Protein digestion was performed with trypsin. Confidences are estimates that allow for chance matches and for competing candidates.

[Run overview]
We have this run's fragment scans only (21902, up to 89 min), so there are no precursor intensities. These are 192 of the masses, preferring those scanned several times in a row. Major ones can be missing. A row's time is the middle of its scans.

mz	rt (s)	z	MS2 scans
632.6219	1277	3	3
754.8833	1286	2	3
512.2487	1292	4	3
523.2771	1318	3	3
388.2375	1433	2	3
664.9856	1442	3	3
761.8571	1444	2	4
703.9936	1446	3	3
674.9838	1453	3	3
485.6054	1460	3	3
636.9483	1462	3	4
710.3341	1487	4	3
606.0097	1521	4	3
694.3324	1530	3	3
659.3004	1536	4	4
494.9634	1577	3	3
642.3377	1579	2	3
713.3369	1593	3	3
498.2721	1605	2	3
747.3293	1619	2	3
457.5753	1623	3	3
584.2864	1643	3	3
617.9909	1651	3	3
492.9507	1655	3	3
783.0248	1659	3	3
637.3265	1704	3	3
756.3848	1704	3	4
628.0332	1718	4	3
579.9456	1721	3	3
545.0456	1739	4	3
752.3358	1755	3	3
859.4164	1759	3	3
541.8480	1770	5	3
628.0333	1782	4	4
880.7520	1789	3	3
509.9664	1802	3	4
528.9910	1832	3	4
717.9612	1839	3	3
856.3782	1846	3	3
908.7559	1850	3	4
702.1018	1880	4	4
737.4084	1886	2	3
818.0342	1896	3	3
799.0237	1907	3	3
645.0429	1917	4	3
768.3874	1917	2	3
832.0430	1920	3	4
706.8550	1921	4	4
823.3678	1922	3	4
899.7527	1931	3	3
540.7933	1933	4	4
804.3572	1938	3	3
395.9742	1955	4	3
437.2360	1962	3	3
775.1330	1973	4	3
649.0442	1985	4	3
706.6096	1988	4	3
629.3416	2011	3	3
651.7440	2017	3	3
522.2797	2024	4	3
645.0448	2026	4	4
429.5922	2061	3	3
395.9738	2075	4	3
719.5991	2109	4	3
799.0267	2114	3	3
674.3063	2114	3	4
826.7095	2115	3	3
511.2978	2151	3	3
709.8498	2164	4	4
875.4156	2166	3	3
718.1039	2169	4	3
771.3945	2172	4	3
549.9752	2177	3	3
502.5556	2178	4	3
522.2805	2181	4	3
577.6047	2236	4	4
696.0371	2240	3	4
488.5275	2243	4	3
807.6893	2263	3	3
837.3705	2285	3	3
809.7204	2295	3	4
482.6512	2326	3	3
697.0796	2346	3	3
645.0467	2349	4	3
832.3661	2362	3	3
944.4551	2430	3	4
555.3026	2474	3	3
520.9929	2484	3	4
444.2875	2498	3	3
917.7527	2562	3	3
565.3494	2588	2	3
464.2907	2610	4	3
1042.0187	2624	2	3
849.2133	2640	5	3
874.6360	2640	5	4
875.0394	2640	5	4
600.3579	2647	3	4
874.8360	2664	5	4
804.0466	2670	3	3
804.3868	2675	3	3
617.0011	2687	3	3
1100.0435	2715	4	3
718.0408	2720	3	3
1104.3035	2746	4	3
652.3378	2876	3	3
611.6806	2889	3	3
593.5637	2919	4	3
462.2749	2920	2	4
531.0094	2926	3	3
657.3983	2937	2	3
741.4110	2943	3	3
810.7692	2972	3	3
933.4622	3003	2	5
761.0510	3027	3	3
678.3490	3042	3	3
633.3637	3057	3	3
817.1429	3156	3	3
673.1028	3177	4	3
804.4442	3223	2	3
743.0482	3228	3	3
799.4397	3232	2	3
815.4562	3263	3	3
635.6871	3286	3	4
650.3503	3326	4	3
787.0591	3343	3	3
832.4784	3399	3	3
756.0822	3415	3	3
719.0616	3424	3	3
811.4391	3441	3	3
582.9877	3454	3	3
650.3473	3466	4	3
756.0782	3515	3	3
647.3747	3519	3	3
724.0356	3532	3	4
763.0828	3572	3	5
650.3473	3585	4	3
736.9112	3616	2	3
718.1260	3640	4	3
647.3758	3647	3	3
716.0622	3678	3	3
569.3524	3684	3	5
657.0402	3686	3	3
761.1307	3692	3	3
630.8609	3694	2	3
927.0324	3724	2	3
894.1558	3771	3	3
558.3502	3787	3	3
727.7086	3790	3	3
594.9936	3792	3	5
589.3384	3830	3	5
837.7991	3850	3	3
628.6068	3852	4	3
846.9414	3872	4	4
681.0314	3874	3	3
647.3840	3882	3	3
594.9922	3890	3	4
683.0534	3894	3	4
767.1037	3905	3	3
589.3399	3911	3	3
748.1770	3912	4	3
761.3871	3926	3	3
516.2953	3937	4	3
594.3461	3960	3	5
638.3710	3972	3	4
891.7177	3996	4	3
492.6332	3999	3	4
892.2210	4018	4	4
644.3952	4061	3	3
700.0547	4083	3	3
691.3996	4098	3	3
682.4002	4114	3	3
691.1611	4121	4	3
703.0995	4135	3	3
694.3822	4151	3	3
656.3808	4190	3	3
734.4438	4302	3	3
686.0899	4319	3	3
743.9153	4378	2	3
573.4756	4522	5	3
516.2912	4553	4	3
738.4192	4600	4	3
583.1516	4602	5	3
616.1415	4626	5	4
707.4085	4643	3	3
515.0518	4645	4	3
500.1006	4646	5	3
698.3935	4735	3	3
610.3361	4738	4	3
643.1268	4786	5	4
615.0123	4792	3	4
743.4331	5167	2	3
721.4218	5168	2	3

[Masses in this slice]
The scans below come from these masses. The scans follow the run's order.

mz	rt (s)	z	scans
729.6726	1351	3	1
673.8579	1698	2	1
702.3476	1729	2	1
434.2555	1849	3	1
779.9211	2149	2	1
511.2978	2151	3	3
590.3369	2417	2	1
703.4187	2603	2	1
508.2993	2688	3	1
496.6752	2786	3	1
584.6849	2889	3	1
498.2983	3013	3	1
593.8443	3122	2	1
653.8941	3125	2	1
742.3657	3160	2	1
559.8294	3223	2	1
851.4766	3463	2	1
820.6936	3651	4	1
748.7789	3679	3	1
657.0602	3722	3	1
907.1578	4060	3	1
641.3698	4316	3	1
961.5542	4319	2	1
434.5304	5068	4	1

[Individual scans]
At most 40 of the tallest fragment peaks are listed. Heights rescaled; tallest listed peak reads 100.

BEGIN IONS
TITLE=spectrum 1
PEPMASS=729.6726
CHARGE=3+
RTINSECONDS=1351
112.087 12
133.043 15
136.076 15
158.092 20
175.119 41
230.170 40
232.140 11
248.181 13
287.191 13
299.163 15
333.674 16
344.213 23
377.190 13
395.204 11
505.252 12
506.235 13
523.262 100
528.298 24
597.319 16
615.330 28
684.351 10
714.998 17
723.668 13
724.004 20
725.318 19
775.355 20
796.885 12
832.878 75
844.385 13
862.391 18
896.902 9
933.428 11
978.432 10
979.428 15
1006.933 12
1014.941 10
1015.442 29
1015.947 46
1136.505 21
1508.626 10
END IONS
Peaks accounted for: no ion series assigned
Plausible peptides: no peptide assigned

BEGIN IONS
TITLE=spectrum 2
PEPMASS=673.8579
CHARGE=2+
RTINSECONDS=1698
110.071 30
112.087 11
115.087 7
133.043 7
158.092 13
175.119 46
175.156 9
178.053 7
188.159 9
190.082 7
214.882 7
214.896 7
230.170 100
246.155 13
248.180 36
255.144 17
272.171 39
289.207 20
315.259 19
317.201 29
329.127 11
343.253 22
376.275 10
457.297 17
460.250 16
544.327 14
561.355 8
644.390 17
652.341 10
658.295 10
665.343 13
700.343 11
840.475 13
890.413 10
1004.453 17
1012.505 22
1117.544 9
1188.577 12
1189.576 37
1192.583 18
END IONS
Peaks accounted for: [(112.09, "imm. R-17"), (133.04, "imm. C(cam)"), (158.09, "y1-17"), (175.12, "y1"), (230.17, "cleaved tag"), (246.16, "y2"), (315.26, "a1"), (329.13, "internal-PAC[Carbamidomethyl]"), (343.25, "b1"), (457.30, "b2"), (544.33, "b3"), (658.30, "y6-17"), (665.34, "precursor-17^2+"), (840.48, "b6"), (890.41, "y8"), (1004.45, "y9")]
Plausible peptides:
1. [TMT6plex]-LNSQPAC[Carbamidomethyl]TAR (0.99)

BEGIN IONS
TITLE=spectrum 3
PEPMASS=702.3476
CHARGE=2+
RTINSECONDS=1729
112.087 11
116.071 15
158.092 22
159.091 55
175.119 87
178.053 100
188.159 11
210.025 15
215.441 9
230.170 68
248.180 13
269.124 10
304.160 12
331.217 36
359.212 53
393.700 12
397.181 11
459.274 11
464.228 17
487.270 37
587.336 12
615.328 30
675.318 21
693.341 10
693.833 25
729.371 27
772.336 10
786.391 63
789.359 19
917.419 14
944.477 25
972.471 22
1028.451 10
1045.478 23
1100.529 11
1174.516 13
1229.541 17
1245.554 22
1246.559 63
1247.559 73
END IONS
Peaks accounted for: [(112.09, "imm. R-17"), (158.09, "y1-17"), (159.09, "imm. W"), (175.12, "y1"), (230.17, "cleaved tag"), (304.16, "y2"), (331.22, "a1"), (359.21, "b1"), (459.27, "a2"), (487.27, "b2"), (587.34, "a3"), (615.33, "b3"), (675.32, "y5"), (693.34, "precursor-18^2+"), (693.83, "precursor-17^2+"), (729.37, "b4"), (772.34, "y6-17"), (786.39, "b5"), (789.36, "y6"), (917.42, "y7"), (944.48, "a6"), (972.47, "b6"), (1028.45, "y8-17"), (1045.48, "y8"), (1100.53, "b7")]
Plausible peptides:
1. [TMT6plex]-EQQNGWQER (0.99)

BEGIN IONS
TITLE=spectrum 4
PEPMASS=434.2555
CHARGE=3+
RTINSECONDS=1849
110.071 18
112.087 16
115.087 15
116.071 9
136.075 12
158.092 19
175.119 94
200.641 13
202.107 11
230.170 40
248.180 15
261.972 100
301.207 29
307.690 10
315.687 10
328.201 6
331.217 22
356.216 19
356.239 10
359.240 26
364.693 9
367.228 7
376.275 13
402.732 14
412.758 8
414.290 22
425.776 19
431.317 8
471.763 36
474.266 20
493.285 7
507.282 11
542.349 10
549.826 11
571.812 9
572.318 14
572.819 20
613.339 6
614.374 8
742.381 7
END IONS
Peaks accounted for: [(112.09, "imm. R-17"), (158.09, "y1-17"), (175.12, "y1"), (230.17, "cleaved tag"), (301.21, "b1"), (315.69, "y5^2+"), (359.24, "y3"), (414.29, "b2"), (471.76, "b6^2+"), (474.27, "y4"), (507.28, "b7^2+"), (542.35, "b3"), (613.34, "y5-17"), (742.38, "y6-17")]
Plausible peptides:
1. [TMT6plex]-ALQERDALR (0.99)

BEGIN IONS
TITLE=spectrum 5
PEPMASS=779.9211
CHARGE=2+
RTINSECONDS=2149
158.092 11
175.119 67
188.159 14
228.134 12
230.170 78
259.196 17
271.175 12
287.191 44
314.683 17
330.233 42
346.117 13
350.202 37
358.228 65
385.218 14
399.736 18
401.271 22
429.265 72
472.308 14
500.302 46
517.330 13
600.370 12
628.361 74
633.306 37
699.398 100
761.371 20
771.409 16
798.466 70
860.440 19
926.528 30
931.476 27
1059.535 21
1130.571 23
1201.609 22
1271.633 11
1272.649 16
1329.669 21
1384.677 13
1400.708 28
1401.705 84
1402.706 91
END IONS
Peaks accounted for: [(158.09, "y1-17"), (175.12, "y1"), (228.13, "internal-VQ"), (230.17, "cleaved tag"), (259.20, "a1"), (271.18, "y2-17"), (287.19, "b1"), (330.23, "a2"), (346.12, "internal-C[Carbamidomethyl]AN"), (358.23, "b2"), (385.22, "y3-17"), (401.27, "a3"), (429.27, "b3"), (472.31, "a4"), (500.30, "b4"), (600.37, "a5"), (628.36, "b5"), (699.40, "b6"), (761.37, "y6"), (771.41, "precursor-17^2+"), (798.47, "b7"), (860.44, "y7"), (926.53, "b8"), (931.48, "y8"), (1059.54, "y9"), (1130.57, "y10"), (1201.61, "y11"), (1271.63, "b11"), (1272.65, "y12")]
Plausible peptides:
1. [TMT6plex]-GAAAQAVQC[Carbamidomethyl]ANIR (0.99)

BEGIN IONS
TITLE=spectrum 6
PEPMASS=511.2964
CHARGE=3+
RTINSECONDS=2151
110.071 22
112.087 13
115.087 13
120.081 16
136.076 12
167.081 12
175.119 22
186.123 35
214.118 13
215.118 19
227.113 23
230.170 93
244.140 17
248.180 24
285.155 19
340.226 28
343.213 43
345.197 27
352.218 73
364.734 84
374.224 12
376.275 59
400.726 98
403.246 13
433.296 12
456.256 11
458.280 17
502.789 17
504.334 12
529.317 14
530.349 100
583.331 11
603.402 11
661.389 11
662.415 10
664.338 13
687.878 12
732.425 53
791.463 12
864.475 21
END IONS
Peaks accounted for: [(112.09, "imm. R-17"), (230.17, "cleaved tag"), (343.21, "b4^2+"), (345.20, "b1"), (376.28, "y1"), (400.73, "b5^2+"), (433.30, "y2"), (456.26, "internal-IARN[Deamidated]"), (458.28, "b2"), (529.32, "b3"), (530.35, "y3"), (661.39, "y4"), (732.43, "y5")]
Plausible peptides:
1. [TMT6plex]-DIARN[Deamidated]AMPGK[TMT6plex] (0.90)

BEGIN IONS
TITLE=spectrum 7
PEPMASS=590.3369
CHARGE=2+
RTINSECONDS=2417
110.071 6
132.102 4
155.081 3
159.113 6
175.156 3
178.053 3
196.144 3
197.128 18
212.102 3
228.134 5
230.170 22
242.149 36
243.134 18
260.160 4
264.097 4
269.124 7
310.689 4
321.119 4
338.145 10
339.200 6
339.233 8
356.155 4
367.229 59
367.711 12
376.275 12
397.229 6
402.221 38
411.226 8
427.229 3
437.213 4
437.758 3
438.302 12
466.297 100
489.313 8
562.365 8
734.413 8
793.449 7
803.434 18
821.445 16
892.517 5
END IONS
Peaks accounted for: [(110.07, "imm. H"), (132.10, "y1"), (155.08, "internal-PG"), (197.13, "internal-VP"), (212.10, "internal-PGG"), (228.13, "internal-VQ"), (230.17, "cleaved tag"), (242.15, "y2-18"), (243.13, "y2-17"), (260.16, "y2"), (269.12, "internal-PGGG"), (339.20, "b5^2+"), (339.23, "a1"), (356.16, "internal-PGGGS"), (367.23, "b1"), (367.71, "b6^2+"), (402.22, "b7-18^2+"), (411.23, "b7^2+"), (438.30, "a2"), (466.30, "b2"), (734.41, "b6"), (793.45, "a7"), (803.43, "b7-18"), (821.45, "b7")]
Plausible peptides:
1. [TMT6plex]-HVPGGGSVQI (0.99)

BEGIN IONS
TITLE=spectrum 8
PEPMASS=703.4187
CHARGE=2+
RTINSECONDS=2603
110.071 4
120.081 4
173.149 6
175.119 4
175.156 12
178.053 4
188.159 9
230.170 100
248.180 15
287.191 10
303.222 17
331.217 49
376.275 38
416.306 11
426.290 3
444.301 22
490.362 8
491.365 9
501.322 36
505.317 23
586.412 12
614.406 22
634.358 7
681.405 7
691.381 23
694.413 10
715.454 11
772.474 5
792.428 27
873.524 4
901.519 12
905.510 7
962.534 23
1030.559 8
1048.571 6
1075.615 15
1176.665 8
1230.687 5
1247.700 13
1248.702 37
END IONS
Peaks accounted for: [(230.17, "cleaved tag"), (303.22, "a1"), (331.22, "b1"), (376.28, "y1"), (416.31, "a2"), (426.29, "b2-18"), (444.30, "b2"), (501.32, "b3"), (505.32, "y2"), (586.41, "a4"), (614.41, "b4"), (634.36, "y3"), (691.38, "y4"), (694.41, "precursor-18^2+"), (715.45, "b5"), (772.47, "b6"), (792.43, "y5"), (873.52, "a7"), (901.52, "b7"), (905.51, "y6"), (962.53, "y7"), (1030.56, "b8"), (1075.62, "y8")]
Plausible peptides:
1. [TMT6plex]-TLGLTGEEK[TMT6plex] (0.99)

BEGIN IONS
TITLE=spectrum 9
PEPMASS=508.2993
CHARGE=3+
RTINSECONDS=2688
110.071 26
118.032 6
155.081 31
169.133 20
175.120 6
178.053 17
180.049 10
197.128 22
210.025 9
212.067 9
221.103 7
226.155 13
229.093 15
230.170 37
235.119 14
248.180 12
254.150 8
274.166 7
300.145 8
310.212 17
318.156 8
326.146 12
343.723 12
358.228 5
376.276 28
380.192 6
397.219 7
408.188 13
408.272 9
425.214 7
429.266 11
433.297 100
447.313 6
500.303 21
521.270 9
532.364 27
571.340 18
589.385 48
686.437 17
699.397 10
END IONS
Peaks accounted for: [(155.08, "internal-PG"), (169.13, "internal-PV-28"), (197.13, "internal-PV"), (212.07, "b2-17"), (229.09, "b2"), (230.17, "cleaved tag"), (254.15, "internal-PGV"), (310.21, "internal-PVL"), (326.15, "b3"), (343.72, "y5^2+"), (376.28, "y1"), (397.22, "a4"), (408.19, "b4-17"), (425.21, "b4"), (433.30, "y2"), (521.27, "b5-17"), (532.36, "y3"), (589.39, "y4"), (686.44, "y5")]
Plausible peptides:
1. NNPVLIGEPGVGK[TMT6plex] (0.99)

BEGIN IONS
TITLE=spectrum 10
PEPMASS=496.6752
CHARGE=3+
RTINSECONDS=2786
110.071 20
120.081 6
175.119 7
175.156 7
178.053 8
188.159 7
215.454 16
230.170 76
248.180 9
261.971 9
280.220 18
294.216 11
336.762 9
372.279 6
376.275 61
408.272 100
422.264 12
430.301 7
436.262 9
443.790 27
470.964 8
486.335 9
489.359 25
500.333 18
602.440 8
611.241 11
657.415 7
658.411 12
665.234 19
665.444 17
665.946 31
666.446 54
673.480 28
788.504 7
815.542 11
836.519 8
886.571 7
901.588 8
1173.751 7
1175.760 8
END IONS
Peaks accounted for: [(230.17, "cleaved tag"), (294.22, "b1^2+"), (376.28, "y1"), (408.27, "b3^2+"), (443.79, "b4^2+"), (489.36, "y2"), (500.33, "b5^2+"), (602.44, "y3"), (673.48, "y4"), (788.50, "y5"), (815.54, "b3"), (886.57, "b4"), (901.59, "y6")]
Plausible peptides:
1. [TMT6plex]-K[TMT6plex]IDAIIK[TMT6plex] (0.45)
2. [TMT6plex]-K[TMT6plex]LDAILK[TMT6plex] (0.45)
3. [TMT6plex]-K[TMT6plex]DIALLK[TMT6plex] (0.10)

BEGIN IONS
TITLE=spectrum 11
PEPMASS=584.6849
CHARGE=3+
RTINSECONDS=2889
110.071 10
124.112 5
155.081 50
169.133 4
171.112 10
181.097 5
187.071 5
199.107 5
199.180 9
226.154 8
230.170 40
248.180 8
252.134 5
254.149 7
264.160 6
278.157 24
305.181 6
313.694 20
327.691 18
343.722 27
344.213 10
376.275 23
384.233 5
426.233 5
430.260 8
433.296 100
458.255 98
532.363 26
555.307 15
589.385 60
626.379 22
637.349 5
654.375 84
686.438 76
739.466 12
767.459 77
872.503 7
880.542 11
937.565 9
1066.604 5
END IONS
Relative to scan 9, the neutral mass is about 229.16 Da heavier. The peaks in common include that scan's y1, y2, y3, y4, y5 and y5^2+. Moved by the same mass: scan 9's b2 to 458.26, b3 to 555.31, b4 to 654.38.
Peaks accounted for: [(155.08, "internal-PG"), (171.11, "internal-IG"), (187.07, "internal-GE"), (230.17, "cleaved tag"), (254.15, "internal-PGV"), (343.72, "y5^2+"), (344.21, "b1"), (376.28, "y1"), (430.26, "a2"), (433.30, "y2"), (458.26, "b2"), (532.36, "y3"), (555.31, "b3"), (589.39, "y4"), (626.38, "a4"), (637.35, "b4-17"), (654.38, "b4"), (686.44, "y5"), (739.47, "a5"), (767.46, "b5"), (872.50, "y7"), (880.54, "b6"), (937.57, "b7"), (1066.60, "b8")]
Plausible peptides:
1. [TMT6plex]-NNPVLIGEPGVGK[TMT6plex] (0.99)

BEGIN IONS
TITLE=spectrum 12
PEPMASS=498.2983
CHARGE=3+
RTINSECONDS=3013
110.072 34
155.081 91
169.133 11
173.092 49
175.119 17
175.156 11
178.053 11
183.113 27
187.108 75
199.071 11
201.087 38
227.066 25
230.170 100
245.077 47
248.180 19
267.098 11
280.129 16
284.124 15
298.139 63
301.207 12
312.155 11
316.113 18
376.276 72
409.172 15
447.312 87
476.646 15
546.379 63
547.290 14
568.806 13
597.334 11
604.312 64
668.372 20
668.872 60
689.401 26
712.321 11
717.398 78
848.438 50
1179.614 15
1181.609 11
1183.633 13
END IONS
Peaks accounted for: [(230.17, "cleaved tag"), (376.28, "y1"), (447.31, "y2"), (546.38, "y3"), (547.29, "b3"), (604.31, "b4"), (689.40, "a5"), (717.40, "b5"), (848.44, "b6")]
Plausible peptides:
1. [TMT6plex]-DTTGLMVVAK[TMT6plex] (0.99)

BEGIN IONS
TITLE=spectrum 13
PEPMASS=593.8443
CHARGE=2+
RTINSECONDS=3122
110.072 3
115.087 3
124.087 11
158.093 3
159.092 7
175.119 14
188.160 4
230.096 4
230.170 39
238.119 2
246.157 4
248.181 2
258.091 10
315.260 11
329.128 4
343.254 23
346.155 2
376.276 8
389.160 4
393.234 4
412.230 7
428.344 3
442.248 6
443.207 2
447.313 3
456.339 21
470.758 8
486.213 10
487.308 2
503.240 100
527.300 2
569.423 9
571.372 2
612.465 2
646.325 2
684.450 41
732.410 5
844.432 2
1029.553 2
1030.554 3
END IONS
Peaks accounted for: [(158.09, "y1-17"), (175.12, "y1"), (230.10, "internal-PC[Carbamidomethyl]-28"), (230.17, "cleaved tag"), (246.16, "y2"), (258.09, "internal-PC[Carbamidomethyl]"), (315.26, "a1"), (329.13, "internal-PC[Carbamidomethyl]A"), (343.25, "b1"), (389.16, "y3-17"), (428.34, "a2"), (456.34, "b2"), (486.21, "y4-17"), (503.24, "y4"), (569.42, "b3"), (684.45, "b4"), (844.43, "y7")]
Plausible peptides:
1. [TMT6plex]-LLIDPC[Carbamidomethyl]AR (0.99)

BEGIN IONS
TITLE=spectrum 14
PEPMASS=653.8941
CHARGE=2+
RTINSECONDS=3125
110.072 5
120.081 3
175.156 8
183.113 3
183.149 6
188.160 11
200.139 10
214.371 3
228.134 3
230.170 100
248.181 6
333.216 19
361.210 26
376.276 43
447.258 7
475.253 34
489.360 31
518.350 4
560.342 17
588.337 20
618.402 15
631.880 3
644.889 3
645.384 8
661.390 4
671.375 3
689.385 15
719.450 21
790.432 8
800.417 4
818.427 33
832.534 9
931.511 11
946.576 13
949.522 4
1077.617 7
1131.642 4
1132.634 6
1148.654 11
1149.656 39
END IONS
Peaks accounted for: [(200.14, "internal-NL-28"), (228.13, "internal-NL"), (230.17, "cleaved tag"), (333.22, "a1"), (361.21, "b1"), (376.28, "y1"), (447.26, "a2"), (475.25, "b2"), (489.36, "y2"), (560.34, "a3"), (588.34, "b3"), (618.40, "y3"), (644.89, "precursor-18^2+"), (645.38, "precursor-17^2+"), (661.39, "a4"), (671.38, "b4-18"), (689.39, "b4"), (719.45, "y4"), (790.43, "a5"), (800.42, "b5-18"), (818.43, "b5"), (832.53, "y5"), (931.51, "b6"), (946.58, "y6")]
Plausible peptides:
1. [TMT6plex]-MNLTELK[TMT6plex] (0.99)

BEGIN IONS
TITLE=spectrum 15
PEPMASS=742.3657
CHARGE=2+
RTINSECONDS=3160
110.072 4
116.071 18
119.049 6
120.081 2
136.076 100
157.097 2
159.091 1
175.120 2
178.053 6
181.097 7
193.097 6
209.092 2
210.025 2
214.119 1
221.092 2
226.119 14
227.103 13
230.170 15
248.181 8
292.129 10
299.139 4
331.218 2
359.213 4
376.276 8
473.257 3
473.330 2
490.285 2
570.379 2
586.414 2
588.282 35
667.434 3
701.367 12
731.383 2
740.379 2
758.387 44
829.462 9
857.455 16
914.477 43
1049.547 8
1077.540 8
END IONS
Peaks accounted for: [(116.07, "y1"), (136.08, "imm. Y"), (157.10, "internal-GV"), (193.10, "internal-GY-28"), (214.12, "internal-GVG"), (221.09, "internal-GY"), (226.12, "y2-18"), (227.10, "y2-17"), (230.17, "cleaved tag"), (292.13, "internal-YQ"), (331.22, "a1"), (359.21, "b1"), (473.26, "b2"), (588.28, "b3"), (701.37, "b4"), (740.38, "b5-18"), (758.39, "b5"), (829.46, "a6"), (857.46, "b6"), (914.48, "b7"), (1049.55, "a8"), (1077.54, "b8")]
Plausible peptides:
1. [TMT6plex]-ENDLGVGYYQP (0.99)

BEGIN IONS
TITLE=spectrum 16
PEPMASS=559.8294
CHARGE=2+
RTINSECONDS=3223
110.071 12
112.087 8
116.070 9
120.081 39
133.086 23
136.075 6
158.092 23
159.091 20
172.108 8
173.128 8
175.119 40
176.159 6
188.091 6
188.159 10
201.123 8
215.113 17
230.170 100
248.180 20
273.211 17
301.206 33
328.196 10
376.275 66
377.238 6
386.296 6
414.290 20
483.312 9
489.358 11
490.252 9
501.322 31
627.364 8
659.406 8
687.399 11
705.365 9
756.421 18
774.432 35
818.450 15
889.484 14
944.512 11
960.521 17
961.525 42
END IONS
Peaks accounted for: [(112.09, "imm. R-17"), (158.09, "y1-17"), (159.09, "imm. W"), (173.13, "internal-LS-28"), (175.12, "y1"), (201.12, "internal-LS"), (215.11, "y2-17"), (230.17, "cleaved tag"), (273.21, "a1"), (301.21, "b1"), (328.20, "y3-17"), (386.30, "a2"), (414.29, "b2"), (483.31, "b3-18"), (501.32, "b3"), (659.41, "a4"), (687.40, "b4"), (705.37, "y6"), (756.42, "b5-18"), (774.43, "b5"), (818.45, "y7")]
Plausible peptides:
1. [TMT6plex]-ALSWSLGR (0.99)

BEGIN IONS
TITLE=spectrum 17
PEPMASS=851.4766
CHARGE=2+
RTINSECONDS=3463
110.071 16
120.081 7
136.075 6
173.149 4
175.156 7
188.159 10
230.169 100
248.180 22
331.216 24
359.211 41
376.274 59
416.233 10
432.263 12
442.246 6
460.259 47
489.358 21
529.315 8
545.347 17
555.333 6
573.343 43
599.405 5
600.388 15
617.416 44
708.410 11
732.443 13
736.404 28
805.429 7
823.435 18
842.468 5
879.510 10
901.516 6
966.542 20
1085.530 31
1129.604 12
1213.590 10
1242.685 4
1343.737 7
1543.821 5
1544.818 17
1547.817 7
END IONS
Peaks accounted for: [(120.08, "imm. F"), (136.08, "imm. Y"), (230.17, "cleaved tag"), (331.22, "a1"), (359.21, "b1"), (376.27, "y1"), (432.26, "a2"), (442.25, "b2-18"), (460.26, "b2"), (489.36, "y2"), (545.35, "a3"), (555.33, "b3-18"), (573.34, "b3"), (599.41, "y3-18"), (600.39, "y3-17"), (617.42, "y3"), (708.41, "a4"), (732.44, "y4"), (736.40, "b4"), (805.43, "b5-18"), (823.44, "b5"), (842.47, "precursor-18^2+"), (879.51, "y5"), (966.54, "y6"), (1085.53, "b7"), (1129.60, "y7"), (1213.59, "b8"), (1242.69, "y8"), (1343.74, "y9")]
Plausible peptides:
1. [TMT6plex]-ETLYSFDQLK[TMT6plex] (0.99)

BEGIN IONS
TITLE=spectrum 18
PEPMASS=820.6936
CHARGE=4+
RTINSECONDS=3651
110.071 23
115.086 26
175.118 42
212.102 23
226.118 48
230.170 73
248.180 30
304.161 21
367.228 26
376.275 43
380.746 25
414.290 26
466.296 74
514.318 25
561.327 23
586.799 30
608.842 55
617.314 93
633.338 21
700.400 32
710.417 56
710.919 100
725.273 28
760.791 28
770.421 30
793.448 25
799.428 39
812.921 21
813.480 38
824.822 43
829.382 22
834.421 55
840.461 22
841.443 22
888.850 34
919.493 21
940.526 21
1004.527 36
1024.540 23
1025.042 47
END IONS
Peaks accounted for: [(175.12, "y1"), (230.17, "cleaved tag"), (304.16, "y2"), (414.29, "b2"), (561.33, "b3"), (710.42, "y12^2+"), (710.92, "y12^2+ 13C"), (770.42, "b6-64"), (834.42, "b6"), (841.44, "y7"), (940.53, "b8-64"), (1004.53, "b8"), (1024.54, "y19^2+"), (1025.04, "y19^2+ 13C")]
Plausible peptides:
1. [TMT6plex]-AIM[Oxidation]ASDLGLNPNSAGSDIRVPLPPLTEER via the M+1 peak (0.85)

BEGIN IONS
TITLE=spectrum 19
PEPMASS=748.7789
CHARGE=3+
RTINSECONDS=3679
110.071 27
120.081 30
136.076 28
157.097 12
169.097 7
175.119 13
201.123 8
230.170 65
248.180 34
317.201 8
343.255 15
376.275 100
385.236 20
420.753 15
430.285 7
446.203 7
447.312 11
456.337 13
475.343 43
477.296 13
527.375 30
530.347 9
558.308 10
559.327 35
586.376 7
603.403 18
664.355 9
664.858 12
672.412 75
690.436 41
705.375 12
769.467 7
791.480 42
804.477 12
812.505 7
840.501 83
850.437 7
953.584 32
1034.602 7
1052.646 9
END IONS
Peaks accounted for: [(157.10, "internal-VG"), (169.10, "internal-PA"), (201.12, "internal-VT"), (230.17, "cleaved tag"), (317.20, "b1"), (376.28, "y1"), (430.29, "b2"), (475.34, "y2"), (559.33, "b3"), (586.38, "y3-17"), (603.40, "y3"), (672.41, "b4"), (690.44, "y4"), (769.47, "b5"), (791.48, "y5"), (812.51, "a6"), (840.50, "b6"), (953.58, "b7"), (1034.60, "y8"), (1052.65, "b8")]
Plausible peptides:
1. [TMT6plex]-SLELPAIVGTGSVTSQVK[TMT6plex] (0.99)

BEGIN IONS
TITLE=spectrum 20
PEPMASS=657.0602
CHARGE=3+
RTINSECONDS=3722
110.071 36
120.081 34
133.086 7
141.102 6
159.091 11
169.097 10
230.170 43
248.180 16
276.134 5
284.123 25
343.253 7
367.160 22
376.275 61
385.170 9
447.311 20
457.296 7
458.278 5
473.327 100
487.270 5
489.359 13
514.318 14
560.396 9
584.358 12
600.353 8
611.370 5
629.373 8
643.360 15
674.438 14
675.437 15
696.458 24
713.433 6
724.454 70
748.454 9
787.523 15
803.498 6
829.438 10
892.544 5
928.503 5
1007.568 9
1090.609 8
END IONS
Peaks accounted for: [(120.08, "imm. F"), (141.10, "internal-PA-28"), (169.10, "internal-PA"), (230.17, "cleaved tag"), (276.13, "internal-FQ"), (284.12, "internal-PAD"), (343.25, "b1"), (376.28, "y1"), (385.17, "internal-PADT"), (457.30, "b2"), (473.33, "y2"), (514.32, "b3"), (584.36, "y3-17"), (611.37, "b4"), (696.46, "a5"), (724.45, "b5"), (748.45, "y4"), (803.50, "b6-18"), (892.54, "b7"), (1007.57, "b8"), (1090.61, "b9-18")]
Plausible peptides:
1. [TMT6plex]-LNGPLPADTLFQPK[TMT6plex] (0.90)

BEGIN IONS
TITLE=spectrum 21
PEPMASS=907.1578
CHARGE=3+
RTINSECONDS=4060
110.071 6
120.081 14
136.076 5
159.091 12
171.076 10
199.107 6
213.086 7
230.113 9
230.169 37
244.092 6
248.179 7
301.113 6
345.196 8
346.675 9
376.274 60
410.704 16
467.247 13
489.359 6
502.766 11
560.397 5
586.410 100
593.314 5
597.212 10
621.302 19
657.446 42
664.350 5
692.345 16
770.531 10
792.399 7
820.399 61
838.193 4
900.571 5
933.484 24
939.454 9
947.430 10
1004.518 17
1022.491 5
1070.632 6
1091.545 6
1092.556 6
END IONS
Peaks accounted for: [(120.08, "imm. F"), (230.11, "internal-TQ"), (230.17, "cleaved tag"), (244.09, "internal-NE"), (301.11, "internal-GNE"), (345.20, "b1"), (376.27, "y1"), (489.36, "y2"), (586.41, "y3"), (593.31, "a3"), (621.30, "b3"), (657.45, "y4"), (664.35, "a4"), (692.35, "b4"), (770.53, "y5"), (820.40, "b5"), (933.48, "b6"), (1004.52, "b7"), (1070.63, "y8"), (1091.55, "b8"), (1092.56, "b8 13C")]
Plausible peptides:
1. [TMT6plex]-DFEAQLASTETQVGNELAPLK[TMT6plex] (0.99)

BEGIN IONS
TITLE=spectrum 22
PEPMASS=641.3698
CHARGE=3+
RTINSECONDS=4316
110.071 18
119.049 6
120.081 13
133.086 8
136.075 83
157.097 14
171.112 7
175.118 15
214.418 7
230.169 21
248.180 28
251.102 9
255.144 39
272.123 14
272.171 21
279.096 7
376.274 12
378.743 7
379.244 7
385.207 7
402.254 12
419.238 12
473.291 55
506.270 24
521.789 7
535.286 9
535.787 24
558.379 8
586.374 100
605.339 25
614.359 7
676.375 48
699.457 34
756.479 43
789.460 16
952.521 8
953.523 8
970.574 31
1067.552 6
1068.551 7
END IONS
Peaks accounted for: [(120.08, "imm. F"), (136.08, "imm. Y"), (157.10, "internal-GV"), (171.11, "internal-IG"), (175.12, "y1"), (230.17, "cleaved tag"), (251.10, "internal-DY-28"), (255.14, "y2-17"), (272.12, "internal-GVD"), (272.17, "y2"), (279.10, "internal-DY"), (385.21, "internal-IGVD"), (402.25, "b2"), (419.24, "y3"), (473.29, "b3"), (506.27, "y4"), (558.38, "a4"), (586.37, "b4"), (605.34, "y5"), (676.38, "y6"), (699.46, "b5"), (756.48, "b6"), (789.46, "y7"), (952.52, "y8"), (953.52, "y8 13C"), (970.57, "b8"), (1067.55, "y9"), (1068.55, "y9 13C")]
Plausible peptides:
1. [TMT6plex]-TAALIGVDYLAVSFPR (0.99)

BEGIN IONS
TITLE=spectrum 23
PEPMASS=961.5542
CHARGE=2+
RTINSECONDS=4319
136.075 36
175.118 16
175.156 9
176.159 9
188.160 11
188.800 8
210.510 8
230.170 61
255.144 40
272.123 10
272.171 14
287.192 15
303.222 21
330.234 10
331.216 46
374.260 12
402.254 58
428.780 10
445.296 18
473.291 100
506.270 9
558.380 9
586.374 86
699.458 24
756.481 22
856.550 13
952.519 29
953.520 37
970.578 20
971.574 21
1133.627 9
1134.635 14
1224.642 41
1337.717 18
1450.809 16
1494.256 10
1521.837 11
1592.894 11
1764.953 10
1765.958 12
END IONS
The same neutral mass as scan 22, in a different charge state and at about the same time. Recurring here: scan 22's b4, b5, b6, b8, y1, y2, y4 and y8.
Peaks accounted for: [(136.08, "imm. Y"), (175.12, "y1"), (230.17, "cleaved tag"), (255.14, "y2-17"), (272.12, "internal-GVD"), (272.17, "y2"), (303.22, "a1"), (331.22, "b1"), (374.26, "a2"), (402.25, "b2"), (445.30, "a3"), (473.29, "b3"), (506.27, "y4"), (558.38, "a4"), (586.37, "b4"), (699.46, "b5"), (756.48, "b6"), (952.52, "y8"), (970.58, "b8"), (971.57, "b8 13C"), (1133.63, "b9")]
Plausible peptides:
1. [TMT6plex]-TAALIGVDYLAVSFPR (0.99)

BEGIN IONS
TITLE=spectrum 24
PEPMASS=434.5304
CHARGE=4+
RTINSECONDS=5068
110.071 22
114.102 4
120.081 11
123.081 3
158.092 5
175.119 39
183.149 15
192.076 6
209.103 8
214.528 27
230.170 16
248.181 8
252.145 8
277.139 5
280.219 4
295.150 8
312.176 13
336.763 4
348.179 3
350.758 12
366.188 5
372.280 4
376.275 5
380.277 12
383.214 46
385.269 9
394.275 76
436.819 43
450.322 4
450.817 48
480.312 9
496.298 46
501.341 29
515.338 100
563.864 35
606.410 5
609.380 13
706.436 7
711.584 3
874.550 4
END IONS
Peaks accounted for: [(110.07, "imm. H"), (158.09, "y1-17"), (175.12, "y1"), (209.10, "internal-AH"), (230.17, "cleaved tag"), (295.15, "y2-17"), (312.18, "y2"), (350.76, "b2^2+"), (366.19, "y3-17"), (383.21, "y3"), (385.27, "b3-18^2+"), (394.28, "b3^2+"), (450.82, "b4^2+"), (496.30, "y4"), (515.34, "b5^2+"), (563.86, "b6^2+"), (609.38, "y5"), (706.44, "y6")]
Plausible peptides:
1. [TMT6plex]-K[TMT6plex]LSLEPLIAHR (0.99)

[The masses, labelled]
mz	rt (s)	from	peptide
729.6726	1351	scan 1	no label
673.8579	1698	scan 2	[TMT6plex]-LNSQPAC[Carbamidomethyl]TAR
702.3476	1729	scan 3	[TMT6plex]-EQQNGWQER
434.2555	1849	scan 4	[TMT6plex]-ALQERDALR
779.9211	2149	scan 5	[TMT6plex]-GAAAQAVQC[Carbamidomethyl]ANIR
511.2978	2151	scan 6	[TMT6plex]-DIARN[Deamidated]AMPGK[TMT6plex]
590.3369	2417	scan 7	[TMT6plex]-HVPGGGSVQI
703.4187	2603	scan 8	[TMT6plex]-TLGLTGEEK[TMT6plex]
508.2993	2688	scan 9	NNPVLIGEPGVGK[TMT6plex]
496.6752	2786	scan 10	[TMT6plex]-K[TMT6plex]IDAIIK[TMT6plex] (I or L uncertain)
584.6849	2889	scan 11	[TMT6plex]-NNPVLIGEPGVGK[TMT6plex]
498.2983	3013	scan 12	[TMT6plex]-DTTGLMVVAK[TMT6plex]
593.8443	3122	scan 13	[TMT6plex]-LLIDPC[Carbamidomethyl]AR
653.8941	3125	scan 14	[TMT6plex]-MNLTELK[TMT6plex]
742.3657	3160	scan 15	[TMT6plex]-ENDLGVGYYQP
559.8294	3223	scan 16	[TMT6plex]-ALSWSLGR
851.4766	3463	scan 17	[TMT6plex]-ETLYSFDQLK[TMT6plex]
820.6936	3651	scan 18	[TMT6plex]-AIM[Oxidation]ASDLGLNPNSAGSDIRVPLPPLTEER via the M+1 peak
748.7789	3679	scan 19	[TMT6plex]-SLELPAIVGTGSVTSQVK[TMT6plex]
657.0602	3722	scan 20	[TMT6plex]-LNGPLPADTLFQPK[TMT6plex]
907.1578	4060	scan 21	[TMT6plex]-DFEAQLASTETQVGNELAPLK[TMT6plex]
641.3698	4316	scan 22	[TMT6plex]-TAALIGVDYLAVSFPR
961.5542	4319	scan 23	[TMT6plex]-TAALIGVDYLAVSFPR
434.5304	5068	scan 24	[TMT6plex]-K[TMT6plex]LSLEPLIAHR